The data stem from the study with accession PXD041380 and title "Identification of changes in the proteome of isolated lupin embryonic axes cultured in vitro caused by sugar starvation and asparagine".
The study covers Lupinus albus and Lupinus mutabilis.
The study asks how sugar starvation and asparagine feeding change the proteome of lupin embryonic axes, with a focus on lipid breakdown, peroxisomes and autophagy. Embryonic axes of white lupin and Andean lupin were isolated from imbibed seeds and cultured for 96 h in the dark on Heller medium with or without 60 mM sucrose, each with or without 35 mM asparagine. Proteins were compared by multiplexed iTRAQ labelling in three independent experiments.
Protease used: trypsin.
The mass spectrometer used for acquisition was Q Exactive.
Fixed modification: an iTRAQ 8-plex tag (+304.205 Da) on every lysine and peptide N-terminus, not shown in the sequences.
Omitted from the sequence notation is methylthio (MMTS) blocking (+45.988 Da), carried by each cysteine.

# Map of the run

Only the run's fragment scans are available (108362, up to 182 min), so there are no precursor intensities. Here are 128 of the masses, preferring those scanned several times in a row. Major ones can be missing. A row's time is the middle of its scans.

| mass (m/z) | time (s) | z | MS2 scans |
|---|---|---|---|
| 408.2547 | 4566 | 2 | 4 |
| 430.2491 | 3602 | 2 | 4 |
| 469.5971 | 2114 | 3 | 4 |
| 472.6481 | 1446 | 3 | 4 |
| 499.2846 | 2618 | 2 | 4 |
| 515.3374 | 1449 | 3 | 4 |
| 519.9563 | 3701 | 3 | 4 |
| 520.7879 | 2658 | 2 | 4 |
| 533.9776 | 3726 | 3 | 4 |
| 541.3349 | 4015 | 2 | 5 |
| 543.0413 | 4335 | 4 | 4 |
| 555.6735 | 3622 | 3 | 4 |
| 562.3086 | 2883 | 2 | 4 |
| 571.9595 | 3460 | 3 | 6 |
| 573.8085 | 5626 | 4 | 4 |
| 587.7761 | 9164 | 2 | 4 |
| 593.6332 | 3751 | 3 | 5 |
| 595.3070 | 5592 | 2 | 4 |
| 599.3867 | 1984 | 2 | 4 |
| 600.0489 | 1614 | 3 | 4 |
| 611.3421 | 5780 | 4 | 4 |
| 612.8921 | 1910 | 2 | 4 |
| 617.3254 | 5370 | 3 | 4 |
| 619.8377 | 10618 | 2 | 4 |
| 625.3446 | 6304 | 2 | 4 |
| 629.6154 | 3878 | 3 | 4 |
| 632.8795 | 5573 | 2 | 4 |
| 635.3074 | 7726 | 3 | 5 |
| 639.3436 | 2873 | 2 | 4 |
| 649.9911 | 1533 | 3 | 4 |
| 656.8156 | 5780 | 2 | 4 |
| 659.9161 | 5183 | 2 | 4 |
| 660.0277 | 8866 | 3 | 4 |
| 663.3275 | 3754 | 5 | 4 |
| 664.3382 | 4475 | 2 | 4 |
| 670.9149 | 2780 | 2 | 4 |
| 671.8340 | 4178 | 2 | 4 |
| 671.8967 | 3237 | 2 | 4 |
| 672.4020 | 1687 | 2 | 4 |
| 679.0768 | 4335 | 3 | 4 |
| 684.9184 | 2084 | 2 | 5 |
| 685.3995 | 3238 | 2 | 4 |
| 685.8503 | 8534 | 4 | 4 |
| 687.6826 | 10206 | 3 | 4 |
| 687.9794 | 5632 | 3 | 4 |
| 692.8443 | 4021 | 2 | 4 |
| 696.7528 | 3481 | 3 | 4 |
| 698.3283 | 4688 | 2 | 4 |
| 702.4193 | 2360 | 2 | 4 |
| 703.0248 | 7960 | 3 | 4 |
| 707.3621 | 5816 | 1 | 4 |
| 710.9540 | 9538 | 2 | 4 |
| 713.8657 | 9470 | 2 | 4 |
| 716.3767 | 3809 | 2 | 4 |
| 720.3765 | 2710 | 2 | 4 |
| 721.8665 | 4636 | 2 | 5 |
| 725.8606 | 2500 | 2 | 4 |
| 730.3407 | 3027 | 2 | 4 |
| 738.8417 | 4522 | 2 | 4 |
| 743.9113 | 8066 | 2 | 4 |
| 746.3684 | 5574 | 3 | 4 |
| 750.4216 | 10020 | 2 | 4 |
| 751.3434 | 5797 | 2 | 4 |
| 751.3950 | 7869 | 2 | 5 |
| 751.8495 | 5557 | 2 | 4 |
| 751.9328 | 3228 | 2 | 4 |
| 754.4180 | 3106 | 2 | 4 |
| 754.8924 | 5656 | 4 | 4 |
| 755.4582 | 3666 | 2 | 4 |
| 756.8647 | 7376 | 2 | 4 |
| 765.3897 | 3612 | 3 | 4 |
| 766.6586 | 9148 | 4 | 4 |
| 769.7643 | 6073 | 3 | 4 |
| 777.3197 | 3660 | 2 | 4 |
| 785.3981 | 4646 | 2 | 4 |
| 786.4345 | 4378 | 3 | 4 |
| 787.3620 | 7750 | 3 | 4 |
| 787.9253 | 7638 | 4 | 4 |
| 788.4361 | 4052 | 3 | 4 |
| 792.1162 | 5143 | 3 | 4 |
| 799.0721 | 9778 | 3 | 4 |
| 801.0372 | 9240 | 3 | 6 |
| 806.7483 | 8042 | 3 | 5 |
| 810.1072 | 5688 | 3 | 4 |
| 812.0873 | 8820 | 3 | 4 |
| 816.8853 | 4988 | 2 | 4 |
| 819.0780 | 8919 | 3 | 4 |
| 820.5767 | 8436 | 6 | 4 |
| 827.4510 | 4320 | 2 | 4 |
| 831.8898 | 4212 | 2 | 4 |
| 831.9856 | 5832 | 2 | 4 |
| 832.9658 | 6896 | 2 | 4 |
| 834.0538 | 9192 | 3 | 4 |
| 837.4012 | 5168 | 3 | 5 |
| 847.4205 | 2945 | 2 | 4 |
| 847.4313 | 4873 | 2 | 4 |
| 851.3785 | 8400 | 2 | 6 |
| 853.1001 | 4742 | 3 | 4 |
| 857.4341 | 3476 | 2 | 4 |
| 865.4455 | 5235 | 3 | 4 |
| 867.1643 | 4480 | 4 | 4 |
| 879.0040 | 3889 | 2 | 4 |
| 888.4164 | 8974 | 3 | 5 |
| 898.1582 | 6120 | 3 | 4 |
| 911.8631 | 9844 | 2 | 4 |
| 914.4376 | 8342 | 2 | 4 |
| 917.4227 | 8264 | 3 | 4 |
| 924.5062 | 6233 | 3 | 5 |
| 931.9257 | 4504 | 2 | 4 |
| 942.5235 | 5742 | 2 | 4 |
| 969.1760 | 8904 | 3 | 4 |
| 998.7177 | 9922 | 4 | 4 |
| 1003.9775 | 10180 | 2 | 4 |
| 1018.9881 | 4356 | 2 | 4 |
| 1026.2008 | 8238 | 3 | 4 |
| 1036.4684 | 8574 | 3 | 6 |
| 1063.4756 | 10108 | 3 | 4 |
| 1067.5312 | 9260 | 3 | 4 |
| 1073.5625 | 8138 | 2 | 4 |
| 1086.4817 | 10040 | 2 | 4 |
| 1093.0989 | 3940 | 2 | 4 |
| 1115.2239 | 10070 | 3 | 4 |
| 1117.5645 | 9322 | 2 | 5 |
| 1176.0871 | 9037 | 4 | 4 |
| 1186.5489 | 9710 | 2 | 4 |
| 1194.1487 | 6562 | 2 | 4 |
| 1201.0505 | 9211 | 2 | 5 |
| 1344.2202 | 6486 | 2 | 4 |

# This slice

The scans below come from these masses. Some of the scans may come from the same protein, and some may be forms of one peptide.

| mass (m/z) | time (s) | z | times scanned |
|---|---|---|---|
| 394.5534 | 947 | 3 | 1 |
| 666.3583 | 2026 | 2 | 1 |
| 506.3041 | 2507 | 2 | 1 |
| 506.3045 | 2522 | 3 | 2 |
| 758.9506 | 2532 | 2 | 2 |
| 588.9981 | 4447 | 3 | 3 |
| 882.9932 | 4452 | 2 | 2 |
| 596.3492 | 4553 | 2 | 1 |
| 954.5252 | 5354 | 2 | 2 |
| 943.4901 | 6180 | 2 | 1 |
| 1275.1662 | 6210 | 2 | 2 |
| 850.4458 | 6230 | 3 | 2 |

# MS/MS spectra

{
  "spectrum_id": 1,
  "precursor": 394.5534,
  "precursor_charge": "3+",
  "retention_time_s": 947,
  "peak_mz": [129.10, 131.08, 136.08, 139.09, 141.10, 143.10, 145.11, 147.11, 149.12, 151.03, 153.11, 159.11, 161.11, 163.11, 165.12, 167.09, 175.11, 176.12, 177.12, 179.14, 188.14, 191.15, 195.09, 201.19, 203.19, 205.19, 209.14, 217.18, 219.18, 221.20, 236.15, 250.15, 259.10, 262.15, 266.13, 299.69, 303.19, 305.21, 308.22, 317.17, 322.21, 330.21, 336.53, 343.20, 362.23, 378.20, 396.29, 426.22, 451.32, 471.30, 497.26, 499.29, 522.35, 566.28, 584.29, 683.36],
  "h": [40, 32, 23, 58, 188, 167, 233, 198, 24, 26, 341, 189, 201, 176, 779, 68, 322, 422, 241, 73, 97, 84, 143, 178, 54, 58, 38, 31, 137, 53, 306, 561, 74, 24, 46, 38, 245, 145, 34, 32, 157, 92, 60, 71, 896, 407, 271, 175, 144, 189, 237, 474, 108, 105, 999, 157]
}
Suggested sequence: GHVSAGHGR
ID confidence: near certain
Explained peaks: 250.15 b2²⁺, 266.13 internal-AGH, 299.69 b3²⁺, 305.21 cleaved tag, 343.20 b4²⁺, 426.22 y4, 471.30 a2, 497.26 y5, 499.29 b2, 566.28 y6-H2O, 584.29 y6, 683.36 y7

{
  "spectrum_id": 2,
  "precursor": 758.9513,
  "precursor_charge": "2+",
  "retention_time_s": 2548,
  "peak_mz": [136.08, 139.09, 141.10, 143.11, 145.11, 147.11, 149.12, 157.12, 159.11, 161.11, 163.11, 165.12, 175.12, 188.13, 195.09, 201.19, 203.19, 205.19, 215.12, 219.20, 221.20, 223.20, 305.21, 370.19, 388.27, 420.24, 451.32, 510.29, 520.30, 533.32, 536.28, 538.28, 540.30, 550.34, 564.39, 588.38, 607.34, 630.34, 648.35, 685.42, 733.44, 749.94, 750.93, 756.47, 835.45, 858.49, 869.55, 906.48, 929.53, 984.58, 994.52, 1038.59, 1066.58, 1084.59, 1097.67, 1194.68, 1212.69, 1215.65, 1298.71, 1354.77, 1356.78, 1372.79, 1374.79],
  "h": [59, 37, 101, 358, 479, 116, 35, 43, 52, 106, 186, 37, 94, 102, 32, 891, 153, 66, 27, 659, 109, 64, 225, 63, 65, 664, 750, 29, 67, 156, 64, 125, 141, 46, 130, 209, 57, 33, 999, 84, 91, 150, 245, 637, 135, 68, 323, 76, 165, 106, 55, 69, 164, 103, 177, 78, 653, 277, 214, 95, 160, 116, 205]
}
Suggested sequence: DLDLPAHK
ID confidence: near certain
Explained peaks: 305.21 cleaved tag, 420.24 b1, 451.32 y1, 533.32 b2, 588.38 y2, 630.34 b3-H2O, 648.35 b3, 749.94 prec-H2O²⁺, 756.47 y4, 858.49 b5, 869.55 y5, 929.53 b6, 984.58 y6, 1038.59 a7, 1066.58 b7, 1097.67 y7

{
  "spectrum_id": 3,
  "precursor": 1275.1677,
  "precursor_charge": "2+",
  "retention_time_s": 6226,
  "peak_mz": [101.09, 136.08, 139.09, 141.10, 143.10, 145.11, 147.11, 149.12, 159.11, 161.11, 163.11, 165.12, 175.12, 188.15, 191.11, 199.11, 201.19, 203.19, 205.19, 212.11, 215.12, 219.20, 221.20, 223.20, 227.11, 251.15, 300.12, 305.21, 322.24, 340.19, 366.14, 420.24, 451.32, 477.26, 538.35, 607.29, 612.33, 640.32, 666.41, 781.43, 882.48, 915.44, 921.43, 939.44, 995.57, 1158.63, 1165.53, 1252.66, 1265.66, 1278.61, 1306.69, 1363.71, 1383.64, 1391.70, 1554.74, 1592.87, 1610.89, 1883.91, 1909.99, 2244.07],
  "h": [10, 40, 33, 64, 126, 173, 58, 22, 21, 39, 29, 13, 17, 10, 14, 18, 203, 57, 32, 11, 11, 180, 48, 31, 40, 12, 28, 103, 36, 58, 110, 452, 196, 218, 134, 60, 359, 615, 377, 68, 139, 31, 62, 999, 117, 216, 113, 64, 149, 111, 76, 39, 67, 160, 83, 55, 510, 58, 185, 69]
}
Suggested sequence: DGYPSDPELIYLTDGASK
ID confidence: near certain
Explained peaks: 136.08 Imm-Y, 300.12 internal-PSD, 305.21 cleaved tag, 340.19 internal-PEL, 420.24 b1, 451.32 y1, 477.26 b2, 538.35 y2, 612.33 a3, 640.32 b3, 666.41 y4, 781.43 y5, 882.48 y6, 921.43 b6-H2O, 939.44 b6, 995.57 y7, 1158.63 y8, 1165.53 b8, 1278.61 b9, 1363.71 a10, 1391.70 b10, 1592.87 y12-H2O, 1610.89 y12, 1883.91 b14, 1909.99 y15

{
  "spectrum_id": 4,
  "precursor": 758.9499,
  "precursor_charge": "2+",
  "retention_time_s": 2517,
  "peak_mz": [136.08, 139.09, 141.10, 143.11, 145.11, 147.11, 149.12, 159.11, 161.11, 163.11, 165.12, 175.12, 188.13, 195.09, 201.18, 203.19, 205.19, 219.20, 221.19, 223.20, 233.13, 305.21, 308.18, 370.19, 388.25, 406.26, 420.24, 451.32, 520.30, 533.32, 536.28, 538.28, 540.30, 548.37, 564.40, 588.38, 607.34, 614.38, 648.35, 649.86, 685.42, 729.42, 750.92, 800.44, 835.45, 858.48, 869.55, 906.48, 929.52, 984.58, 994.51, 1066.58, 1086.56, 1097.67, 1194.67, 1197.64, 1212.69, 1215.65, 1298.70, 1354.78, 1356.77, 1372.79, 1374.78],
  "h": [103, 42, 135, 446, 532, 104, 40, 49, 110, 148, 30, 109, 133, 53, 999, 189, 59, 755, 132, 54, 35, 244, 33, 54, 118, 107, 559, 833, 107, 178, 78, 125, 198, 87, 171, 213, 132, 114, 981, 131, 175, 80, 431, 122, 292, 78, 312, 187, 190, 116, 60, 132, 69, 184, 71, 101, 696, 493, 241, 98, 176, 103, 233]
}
Same precursor as scan 2. Recurring here: that scan's b5, b6, b7, y1, y2, y5, y6 and y7.
Suggested sequence: DLDLPAHK
ID confidence: near certain
Explained peaks: 305.21 cleaved tag, 420.24 b1, 451.32 y1, 533.32 b2, 588.38 y2, 648.35 b3, 858.48 b5, 869.55 y5, 929.52 b6, 984.58 y6, 1066.58 b7, 1097.67 y7

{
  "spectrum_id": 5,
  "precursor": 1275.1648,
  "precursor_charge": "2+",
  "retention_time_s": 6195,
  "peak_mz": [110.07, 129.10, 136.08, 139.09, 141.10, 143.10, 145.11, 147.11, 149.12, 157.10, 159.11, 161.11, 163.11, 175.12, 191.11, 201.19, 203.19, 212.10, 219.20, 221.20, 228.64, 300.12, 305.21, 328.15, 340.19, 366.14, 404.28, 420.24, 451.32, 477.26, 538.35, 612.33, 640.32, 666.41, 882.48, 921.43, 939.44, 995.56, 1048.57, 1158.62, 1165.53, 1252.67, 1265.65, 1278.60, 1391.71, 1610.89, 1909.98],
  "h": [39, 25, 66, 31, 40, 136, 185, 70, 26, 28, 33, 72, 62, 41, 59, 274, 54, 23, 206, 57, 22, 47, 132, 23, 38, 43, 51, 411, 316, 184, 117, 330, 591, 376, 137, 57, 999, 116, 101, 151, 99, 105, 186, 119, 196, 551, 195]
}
The same precursor as scan 3. Recurring here: scan 3's y1, y2, y4, y6, y7, y8, y12 and y15.
Suggested sequence: DGYPSDPELIYLTDGASK
ID confidence: near certain
Explained peaks: 136.08 Imm-Y, 300.12 internal-PSD, 305.21 cleaved tag, 420.24 b1, 451.32 y1, 477.26 b2, 538.35 y2, 612.33 a3, 640.32 b3, 666.41 y4, 882.48 y6, 921.43 b6-H2O, 939.44 b6, 995.56 y7, 1158.62 y8, 1165.53 b8, 1278.60 b9, 1391.71 b10, 1610.89 y12, 1909.98 y15

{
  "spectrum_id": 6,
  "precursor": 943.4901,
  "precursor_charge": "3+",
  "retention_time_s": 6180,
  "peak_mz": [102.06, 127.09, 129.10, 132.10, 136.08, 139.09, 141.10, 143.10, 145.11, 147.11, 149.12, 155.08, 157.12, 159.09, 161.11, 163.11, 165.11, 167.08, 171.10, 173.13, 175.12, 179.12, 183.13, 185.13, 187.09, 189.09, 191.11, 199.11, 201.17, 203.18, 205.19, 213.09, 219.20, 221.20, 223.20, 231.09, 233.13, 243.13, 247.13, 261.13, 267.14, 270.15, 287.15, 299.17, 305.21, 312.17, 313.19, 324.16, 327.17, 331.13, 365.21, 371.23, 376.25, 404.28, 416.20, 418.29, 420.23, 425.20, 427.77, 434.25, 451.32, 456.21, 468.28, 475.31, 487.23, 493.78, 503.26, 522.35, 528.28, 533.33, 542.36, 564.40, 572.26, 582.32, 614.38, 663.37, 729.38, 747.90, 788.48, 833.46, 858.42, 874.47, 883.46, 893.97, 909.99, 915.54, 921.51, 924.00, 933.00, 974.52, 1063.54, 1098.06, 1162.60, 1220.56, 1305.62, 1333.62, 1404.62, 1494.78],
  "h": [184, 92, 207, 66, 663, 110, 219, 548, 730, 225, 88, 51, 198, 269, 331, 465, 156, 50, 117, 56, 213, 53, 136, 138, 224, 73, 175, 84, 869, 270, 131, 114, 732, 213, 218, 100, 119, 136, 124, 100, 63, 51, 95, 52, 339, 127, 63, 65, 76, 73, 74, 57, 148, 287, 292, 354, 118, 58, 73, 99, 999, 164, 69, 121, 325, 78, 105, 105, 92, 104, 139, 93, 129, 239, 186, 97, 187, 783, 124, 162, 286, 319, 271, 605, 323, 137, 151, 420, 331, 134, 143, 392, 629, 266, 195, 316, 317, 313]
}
Suggested sequence: GGYFEM[Oxidation]TNIPPETVDEIYK picked at isotope +1
ID confidence: long shot
Explained peaks: 136.08 Imm-Y, 305.21 cleaved tag, 451.32 y1, 582.32 b3, 614.38 y2, 729.38 b4, 747.90 y10²⁺, 858.42 b5, 1220.56 b8, 1333.62 b9, 1494.78 y10

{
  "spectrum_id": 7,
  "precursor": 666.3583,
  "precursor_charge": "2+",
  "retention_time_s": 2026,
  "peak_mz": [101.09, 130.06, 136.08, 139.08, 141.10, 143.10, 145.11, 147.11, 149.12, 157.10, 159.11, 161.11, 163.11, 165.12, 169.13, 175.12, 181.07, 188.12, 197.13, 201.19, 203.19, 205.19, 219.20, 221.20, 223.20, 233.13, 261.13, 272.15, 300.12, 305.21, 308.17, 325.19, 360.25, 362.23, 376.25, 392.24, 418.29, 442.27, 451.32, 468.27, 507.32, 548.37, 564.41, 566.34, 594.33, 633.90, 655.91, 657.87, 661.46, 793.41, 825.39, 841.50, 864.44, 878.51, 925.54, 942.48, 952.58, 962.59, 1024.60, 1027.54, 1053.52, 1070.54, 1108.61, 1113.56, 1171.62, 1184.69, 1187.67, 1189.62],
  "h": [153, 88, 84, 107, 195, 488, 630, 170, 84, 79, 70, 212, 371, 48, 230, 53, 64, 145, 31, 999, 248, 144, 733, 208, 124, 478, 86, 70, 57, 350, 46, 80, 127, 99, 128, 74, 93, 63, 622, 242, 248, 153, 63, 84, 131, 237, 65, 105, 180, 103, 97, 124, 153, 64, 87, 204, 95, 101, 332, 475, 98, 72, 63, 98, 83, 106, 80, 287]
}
Suggested sequence: no peptide assigned

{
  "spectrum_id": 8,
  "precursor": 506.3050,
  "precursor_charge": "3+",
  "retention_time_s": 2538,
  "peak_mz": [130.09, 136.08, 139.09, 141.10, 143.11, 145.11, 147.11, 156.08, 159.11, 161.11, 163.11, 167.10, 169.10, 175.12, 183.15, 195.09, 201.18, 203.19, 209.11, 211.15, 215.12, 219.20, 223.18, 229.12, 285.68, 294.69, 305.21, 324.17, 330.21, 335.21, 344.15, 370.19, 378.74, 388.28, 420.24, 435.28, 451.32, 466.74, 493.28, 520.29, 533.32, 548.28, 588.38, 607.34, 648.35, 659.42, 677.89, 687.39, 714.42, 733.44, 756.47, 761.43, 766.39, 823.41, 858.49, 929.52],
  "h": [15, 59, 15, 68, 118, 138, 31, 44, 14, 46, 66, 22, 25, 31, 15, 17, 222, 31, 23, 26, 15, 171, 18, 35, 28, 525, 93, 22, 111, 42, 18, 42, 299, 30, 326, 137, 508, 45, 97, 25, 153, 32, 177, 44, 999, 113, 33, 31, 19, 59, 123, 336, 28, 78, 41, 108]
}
The same neutral mass as scan 2, in a different charge state and at about the same time. Shared peaks include scan 2's b1, b2, b3, b5, b6, y1, y2 and y4.
Suggested sequence: DLDLPAHK
ID confidence: near certain
Explained peaks: 141.10 internal-PA-CO, 169.10 internal-PA, 211.15 internal-LP, 229.12 internal-LD, 294.69 y2²⁺, 330.21 y3²⁺, 378.74 y4²⁺, 420.24 b1, 435.28 y5²⁺, 451.32 y1, 533.32 b2, 588.38 y2, 648.35 b3, 659.42 y3, 733.44 a4, 756.47 y4, 761.43 b4, 858.49 b5, 929.52 b6

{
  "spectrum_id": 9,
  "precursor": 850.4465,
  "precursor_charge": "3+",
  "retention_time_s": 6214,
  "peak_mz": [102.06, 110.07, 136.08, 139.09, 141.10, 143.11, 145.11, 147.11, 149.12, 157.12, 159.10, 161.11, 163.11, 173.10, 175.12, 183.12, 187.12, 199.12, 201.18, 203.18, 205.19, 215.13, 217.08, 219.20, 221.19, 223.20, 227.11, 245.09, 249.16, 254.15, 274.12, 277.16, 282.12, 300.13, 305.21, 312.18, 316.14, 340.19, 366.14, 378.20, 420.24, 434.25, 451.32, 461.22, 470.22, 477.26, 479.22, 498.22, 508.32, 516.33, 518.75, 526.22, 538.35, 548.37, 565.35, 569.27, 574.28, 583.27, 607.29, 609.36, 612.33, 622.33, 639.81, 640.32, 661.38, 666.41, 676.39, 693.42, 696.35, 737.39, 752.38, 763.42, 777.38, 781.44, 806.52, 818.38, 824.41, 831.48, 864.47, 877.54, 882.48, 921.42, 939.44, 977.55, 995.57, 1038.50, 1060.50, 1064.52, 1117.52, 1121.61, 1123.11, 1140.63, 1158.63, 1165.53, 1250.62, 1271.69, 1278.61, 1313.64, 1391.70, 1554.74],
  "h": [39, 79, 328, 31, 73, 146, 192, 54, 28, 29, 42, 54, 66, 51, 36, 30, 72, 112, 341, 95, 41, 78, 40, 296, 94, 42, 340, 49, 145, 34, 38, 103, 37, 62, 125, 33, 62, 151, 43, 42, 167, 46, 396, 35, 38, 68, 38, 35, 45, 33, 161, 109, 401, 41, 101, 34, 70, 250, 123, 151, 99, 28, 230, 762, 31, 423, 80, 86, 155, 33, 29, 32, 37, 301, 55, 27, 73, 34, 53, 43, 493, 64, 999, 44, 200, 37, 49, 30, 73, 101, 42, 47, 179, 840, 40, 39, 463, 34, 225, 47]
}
The same neutral mass as scan 5, in a different charge state and at about the same time. Recurring here: that scan's b9, b10, y1, y2, y4, y6, y7 and y8.
Suggested sequence: DGYPSDPELIYLTDGASK
ID confidence: near certain
Explained peaks: 249.16 internal-IY-CO, 277.16 internal-IY, 305.21 cleaved tag, 340.19 internal-PEL, 378.20 internal-YLT, 420.24 b1, 451.32 y1, 477.26 b2, 526.22 internal-PSDPE, 538.35 y2, 612.33 a3, 640.32 b3, 666.41 y4, 763.42 y5-H2O, 781.44 y5, 824.41 b5, 864.47 y6-H2O, 882.48 y6, 921.42 b6-H2O, 939.44 b6, 977.55 y7-H2O, 995.57 y7, 1140.63 y8-H2O, 1158.63 y8, 1165.53 b8, 1250.62 a9, 1278.61 b9, 1391.70 b10

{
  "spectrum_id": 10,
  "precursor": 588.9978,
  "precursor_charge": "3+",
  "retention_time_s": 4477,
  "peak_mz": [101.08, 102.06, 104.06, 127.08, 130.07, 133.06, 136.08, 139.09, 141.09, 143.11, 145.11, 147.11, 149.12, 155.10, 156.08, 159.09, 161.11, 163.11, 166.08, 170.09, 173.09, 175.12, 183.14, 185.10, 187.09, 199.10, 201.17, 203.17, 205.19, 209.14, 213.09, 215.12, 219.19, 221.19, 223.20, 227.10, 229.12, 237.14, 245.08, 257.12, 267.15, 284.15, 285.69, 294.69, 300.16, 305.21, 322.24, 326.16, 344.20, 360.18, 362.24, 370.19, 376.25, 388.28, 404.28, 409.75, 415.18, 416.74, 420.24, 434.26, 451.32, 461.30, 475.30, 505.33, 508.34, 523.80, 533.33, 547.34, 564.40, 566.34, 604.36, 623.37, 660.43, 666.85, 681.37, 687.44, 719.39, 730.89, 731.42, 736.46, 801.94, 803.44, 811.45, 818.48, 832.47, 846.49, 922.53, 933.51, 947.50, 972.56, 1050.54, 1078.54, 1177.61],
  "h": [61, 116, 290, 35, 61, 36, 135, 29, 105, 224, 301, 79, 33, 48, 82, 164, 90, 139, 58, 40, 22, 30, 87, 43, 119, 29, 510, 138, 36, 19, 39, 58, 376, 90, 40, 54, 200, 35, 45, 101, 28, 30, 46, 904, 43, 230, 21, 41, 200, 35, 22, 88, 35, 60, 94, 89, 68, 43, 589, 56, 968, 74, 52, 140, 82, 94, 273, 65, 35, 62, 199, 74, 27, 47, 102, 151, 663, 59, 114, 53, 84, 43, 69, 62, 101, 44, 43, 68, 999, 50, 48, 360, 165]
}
Suggested sequence: DIADLDMVHK
ID confidence: near certain
Explained peaks: 229.12 internal-DL, 294.69 y2²⁺, 300.16 internal-IAD, 305.21 cleaved tag, 409.75 y4²⁺, 415.18 internal-ADLD, 420.24 b1, 451.32 y1, 505.33 a2, 523.80 y6²⁺, 533.33 b2, 604.36 b3, 687.44 y3, 719.39 b4, 818.48 y4, 832.47 b5, 933.51 y5, 947.50 b6, 1050.54 a7, 1078.54 b7, 1177.61 b8

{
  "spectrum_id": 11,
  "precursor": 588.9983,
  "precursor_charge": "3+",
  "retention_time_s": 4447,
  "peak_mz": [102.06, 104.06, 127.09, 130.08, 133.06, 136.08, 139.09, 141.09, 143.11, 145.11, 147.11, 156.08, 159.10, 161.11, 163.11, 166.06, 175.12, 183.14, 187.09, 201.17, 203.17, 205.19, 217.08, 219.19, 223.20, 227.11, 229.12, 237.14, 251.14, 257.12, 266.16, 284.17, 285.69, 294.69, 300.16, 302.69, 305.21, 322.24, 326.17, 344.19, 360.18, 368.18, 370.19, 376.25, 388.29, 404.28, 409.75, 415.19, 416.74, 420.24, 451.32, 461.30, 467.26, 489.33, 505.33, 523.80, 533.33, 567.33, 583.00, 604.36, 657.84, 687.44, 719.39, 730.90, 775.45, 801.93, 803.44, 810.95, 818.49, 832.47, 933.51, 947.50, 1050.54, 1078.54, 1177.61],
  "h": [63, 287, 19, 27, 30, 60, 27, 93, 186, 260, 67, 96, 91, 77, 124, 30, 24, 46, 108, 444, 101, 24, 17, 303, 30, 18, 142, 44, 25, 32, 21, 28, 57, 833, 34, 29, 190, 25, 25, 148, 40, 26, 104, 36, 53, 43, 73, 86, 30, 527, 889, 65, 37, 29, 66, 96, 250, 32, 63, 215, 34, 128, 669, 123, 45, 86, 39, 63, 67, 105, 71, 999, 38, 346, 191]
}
Same precursor as scan 10. Recurring here: scan 10's b8, y1, y2²⁺, y3, y4, y4²⁺, y5 and y6²⁺.
Suggested sequence: DIADLDMVHK
ID confidence: near certain
Explained peaks: 229.12 internal-DL, 294.69 y2²⁺, 300.16 internal-IAD, 305.21 cleaved tag, 409.75 y4²⁺, 415.19 internal-ADLD, 420.24 b1, 451.32 y1, 467.26 y5²⁺, 505.33 a2, 523.80 y6²⁺, 533.33 b2, 583.00 prec-H2O³⁺, 604.36 b3, 657.84 b9²⁺, 687.44 y3, 719.39 b4, 818.49 y4, 832.47 b5, 933.51 y5, 947.50 b6, 1050.54 a7, 1078.54 b7, 1177.61 b8

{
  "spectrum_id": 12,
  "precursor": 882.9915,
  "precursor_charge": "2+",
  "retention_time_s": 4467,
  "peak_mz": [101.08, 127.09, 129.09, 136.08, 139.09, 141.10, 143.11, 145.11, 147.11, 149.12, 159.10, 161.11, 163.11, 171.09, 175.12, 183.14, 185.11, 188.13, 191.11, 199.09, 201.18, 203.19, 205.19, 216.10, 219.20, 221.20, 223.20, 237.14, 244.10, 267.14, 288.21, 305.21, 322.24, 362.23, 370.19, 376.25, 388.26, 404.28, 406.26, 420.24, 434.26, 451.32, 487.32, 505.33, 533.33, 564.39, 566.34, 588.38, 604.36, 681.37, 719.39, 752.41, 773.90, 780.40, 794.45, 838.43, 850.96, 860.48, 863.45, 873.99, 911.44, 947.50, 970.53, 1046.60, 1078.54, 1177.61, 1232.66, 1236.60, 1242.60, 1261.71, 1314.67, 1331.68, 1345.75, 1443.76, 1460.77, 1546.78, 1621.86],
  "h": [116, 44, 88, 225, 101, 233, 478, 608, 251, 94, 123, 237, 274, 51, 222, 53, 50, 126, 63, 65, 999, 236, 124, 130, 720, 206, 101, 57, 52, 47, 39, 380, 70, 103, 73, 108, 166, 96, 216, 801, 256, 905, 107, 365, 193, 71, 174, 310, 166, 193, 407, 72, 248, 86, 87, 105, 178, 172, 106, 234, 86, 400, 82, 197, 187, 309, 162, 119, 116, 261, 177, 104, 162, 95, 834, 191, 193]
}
The same neutral mass as scan 10, in a different charge state and at about the same time. Recurring here: scan 10's b1, b2, b3, b4, b6, b7, b8 and y1.
Suggested sequence: DIADLDMVHK
ID confidence: near certain
Explained peaks: 305.21 cleaved tag, 420.24 b1, 451.32 y1, 505.33 a2, 533.33 b2, 588.38 y2, 604.36 b3, 719.39 b4, 873.99 prec-H2O²⁺, 947.50 b6, 1046.60 y6, 1078.54 b7, 1177.61 b8, 1232.66 y8, 1314.67 b9, 1345.75 y9

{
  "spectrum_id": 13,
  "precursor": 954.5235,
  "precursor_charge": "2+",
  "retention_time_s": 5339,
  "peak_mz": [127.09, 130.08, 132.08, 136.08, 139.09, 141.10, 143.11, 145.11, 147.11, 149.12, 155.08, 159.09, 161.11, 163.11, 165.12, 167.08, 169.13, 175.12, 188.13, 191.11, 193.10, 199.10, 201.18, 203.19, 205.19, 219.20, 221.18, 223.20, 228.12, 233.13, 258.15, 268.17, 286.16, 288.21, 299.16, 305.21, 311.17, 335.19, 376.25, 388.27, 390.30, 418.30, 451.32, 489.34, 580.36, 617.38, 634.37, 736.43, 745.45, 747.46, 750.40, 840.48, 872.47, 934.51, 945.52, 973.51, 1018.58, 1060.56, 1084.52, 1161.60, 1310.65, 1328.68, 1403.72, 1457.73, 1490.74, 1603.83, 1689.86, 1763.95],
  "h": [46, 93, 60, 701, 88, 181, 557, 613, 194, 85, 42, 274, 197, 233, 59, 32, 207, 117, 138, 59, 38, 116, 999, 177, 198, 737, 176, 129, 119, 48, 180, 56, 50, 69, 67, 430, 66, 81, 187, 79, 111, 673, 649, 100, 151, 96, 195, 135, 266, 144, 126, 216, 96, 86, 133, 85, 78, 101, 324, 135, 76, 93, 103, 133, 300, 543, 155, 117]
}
Suggested sequence: ISELTSTYEEK
ID confidence: near certain
Explained peaks: 305.21 cleaved tag, 390.30 a1, 418.30 b1, 451.32 y1, 580.36 y2, 634.37 b3, 747.46 b4, 872.47 y4, 945.52 prec-H2O²⁺, 973.51 y5, 1018.58 b7-H2O, 1060.56 y6, 1161.60 y7, 1328.68 b9, 1403.72 y9, 1457.73 b10, 1490.74 y10

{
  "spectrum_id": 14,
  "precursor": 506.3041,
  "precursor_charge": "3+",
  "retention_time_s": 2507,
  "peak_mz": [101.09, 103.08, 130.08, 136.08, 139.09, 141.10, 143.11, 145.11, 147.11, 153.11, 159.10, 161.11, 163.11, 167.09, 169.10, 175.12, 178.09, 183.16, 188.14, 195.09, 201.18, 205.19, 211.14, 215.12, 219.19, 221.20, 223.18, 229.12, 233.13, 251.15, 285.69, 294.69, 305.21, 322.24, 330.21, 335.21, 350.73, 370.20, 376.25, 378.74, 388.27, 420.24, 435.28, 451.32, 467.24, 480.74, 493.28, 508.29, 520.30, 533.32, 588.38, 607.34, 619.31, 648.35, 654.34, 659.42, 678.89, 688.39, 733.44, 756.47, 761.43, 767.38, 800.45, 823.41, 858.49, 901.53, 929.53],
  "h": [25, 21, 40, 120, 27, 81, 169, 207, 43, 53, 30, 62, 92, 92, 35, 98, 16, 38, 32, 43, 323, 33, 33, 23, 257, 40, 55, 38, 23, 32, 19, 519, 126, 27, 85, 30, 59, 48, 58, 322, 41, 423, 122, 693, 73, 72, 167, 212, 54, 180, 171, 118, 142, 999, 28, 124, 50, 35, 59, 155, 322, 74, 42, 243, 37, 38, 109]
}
Same neutral mass as scan 2, in a different charge state. Recurring here: that scan's b1, b2, b3, b5, b6, y1, y2 and y4.
Suggested sequence: DLDLPAHK
ID confidence: near certain
Explained peaks: 229.12 internal-LD, 294.69 y2²⁺, 305.21 cleaved tag, 330.21 y3²⁺, 378.74 y4²⁺, 420.24 b1, 435.28 y5²⁺, 451.32 y1, 533.32 b2, 588.38 y2, 648.35 b3, 659.42 y3, 733.44 a4, 756.47 y4, 761.43 b4, 858.49 b5, 901.53 a6, 929.53 b6

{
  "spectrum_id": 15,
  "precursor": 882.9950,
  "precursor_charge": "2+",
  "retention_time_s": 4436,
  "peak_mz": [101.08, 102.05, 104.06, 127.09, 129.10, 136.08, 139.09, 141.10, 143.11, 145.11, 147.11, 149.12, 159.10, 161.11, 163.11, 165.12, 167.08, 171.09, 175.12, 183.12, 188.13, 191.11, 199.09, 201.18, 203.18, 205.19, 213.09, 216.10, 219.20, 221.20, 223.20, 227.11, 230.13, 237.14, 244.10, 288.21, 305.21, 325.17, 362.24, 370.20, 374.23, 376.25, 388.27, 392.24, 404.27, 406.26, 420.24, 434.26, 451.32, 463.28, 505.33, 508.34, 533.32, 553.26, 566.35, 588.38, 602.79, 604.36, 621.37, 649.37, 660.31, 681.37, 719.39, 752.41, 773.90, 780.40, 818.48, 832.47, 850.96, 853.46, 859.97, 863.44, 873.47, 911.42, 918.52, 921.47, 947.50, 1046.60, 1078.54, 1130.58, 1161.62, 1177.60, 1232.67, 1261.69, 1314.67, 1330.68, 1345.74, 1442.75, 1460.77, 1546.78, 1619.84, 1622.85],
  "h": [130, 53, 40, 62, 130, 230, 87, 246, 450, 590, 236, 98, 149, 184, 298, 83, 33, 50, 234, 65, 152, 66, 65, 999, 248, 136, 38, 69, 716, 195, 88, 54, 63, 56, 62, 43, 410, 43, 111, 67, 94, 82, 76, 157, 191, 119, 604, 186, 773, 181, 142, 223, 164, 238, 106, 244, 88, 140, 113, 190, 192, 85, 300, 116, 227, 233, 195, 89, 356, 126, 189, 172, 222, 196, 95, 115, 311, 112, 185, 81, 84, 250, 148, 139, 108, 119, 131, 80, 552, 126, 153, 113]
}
Same neutral mass as scan 11, in a different charge state and at about the same time. Recurring here: that scan's b3, b4, b5, b6, b7, b8, y1 and y4.
Suggested sequence: DIADLDMVHK
ID confidence: near certain
Explained peaks: 104.06 Imm-M, 305.21 cleaved tag, 392.24 a1, 420.24 b1, 451.32 y1, 505.33 a2, 533.32 b2, 588.38 y2, 604.36 b3, 719.39 b4, 818.48 y4, 832.47 b5, 947.50 b6, 1046.60 y6, 1078.54 b7, 1161.62 y7, 1177.60 b8, 1232.67 y8, 1314.67 b9, 1345.74 y9

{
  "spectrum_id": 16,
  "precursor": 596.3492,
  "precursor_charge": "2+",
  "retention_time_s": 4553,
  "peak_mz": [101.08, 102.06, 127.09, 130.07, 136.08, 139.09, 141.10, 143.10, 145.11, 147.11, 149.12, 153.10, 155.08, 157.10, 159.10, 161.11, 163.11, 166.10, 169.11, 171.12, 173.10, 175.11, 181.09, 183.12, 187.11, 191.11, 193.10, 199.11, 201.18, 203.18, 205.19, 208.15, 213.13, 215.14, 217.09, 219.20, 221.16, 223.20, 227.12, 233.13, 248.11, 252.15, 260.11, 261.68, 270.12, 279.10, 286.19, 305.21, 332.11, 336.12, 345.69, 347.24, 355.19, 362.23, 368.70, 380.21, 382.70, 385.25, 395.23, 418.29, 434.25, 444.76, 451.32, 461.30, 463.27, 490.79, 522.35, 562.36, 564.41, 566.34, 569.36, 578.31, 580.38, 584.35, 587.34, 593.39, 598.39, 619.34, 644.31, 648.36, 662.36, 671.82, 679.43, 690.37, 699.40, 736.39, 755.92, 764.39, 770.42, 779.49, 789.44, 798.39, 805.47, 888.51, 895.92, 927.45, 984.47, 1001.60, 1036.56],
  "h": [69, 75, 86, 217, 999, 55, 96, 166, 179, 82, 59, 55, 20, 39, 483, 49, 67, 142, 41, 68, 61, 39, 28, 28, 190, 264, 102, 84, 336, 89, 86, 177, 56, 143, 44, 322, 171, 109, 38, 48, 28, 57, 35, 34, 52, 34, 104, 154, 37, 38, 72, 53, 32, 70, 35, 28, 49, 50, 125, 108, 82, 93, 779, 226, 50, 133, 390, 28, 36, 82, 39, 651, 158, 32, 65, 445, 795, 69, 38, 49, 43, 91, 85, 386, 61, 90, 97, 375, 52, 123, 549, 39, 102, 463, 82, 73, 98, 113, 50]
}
Suggested sequence: EAGGAVVLTA
ID confidence: very likely
Explained peaks: 191.11 y2, 305.21 cleaved tag, 385.25 y4-H2O, 434.25 b1, 587.34 prec-H2O²⁺, 619.34 b4, 690.37 b5, 789.44 b6, 888.51 b7, 1001.60 b8

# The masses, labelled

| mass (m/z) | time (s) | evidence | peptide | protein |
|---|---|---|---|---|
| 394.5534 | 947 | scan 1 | GHVSAGHGR | Putative ribosomal protein L15 (A0A6A4PIZ5) |
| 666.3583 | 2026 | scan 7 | unknown | - |
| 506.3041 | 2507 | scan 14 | DLDLPAHK | Protein ROOT HAIR DEFECTIVE 3 homolog (A0AAV1XWC8) |
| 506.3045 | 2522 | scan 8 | DLDLPAHK | Protein ROOT HAIR DEFECTIVE 3 homolog (A0AAV1XWC8) |
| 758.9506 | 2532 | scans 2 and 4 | DLDLPAHK | Protein ROOT HAIR DEFECTIVE 3 homolog (A0AAV1XWC8) |
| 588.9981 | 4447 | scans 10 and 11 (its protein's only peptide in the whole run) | DIADLDMVHK | phosphomevalonate kinase (A0A6A4PRH8) (rests on one peptide) |
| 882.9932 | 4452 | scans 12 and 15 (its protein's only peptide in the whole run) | DIADLDMVHK | phosphomevalonate kinase (A0A6A4PRH8) (rests on one peptide) |
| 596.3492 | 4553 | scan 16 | EAGGAVVLTA | Putative ribosomal protein L15 (A0A6A4PIZ5) |
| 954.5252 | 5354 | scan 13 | ISELTSTYEEK | Protein ROOT HAIR DEFECTIVE 3 homolog (A0AAV1XWC8) |
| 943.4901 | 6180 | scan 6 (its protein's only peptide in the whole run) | GGYFEM[Oxidation]TNIPPETVDEIYK picked at isotope +1 (only a guess) | Putative transferase (A0A6A5MQL8), if the peptide is right (rests on one peptide) |
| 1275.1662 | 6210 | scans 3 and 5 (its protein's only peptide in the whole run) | DGYPSDPELIYLTDGASK | Putative transferase (A0A6A5MQL8) (rests on one peptide) |
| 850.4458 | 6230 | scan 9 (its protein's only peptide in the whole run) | DGYPSDPELIYLTDGASK | Putative transferase (A0A6A5MQL8) (rests on one peptide) |

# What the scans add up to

- Scans 1 and 16: 2 peptides of Putative ribosomal protein L15 (Lalb_Chr13g0297651, A0A6A4PIZ5, Lupinus albus). These scans cover residues 13-21 and 139-148 of its 148 residues.
- Scans 2, 4, 8, 13 and 14: 2 peptides of Protein ROOT HAIR DEFECTIVE 3 homolog (LLUT_LOCUS27120, A0AAV1XWC8, Lupinus luteus). These scans cover residues 277-284 and 453-463 of its 808 residues.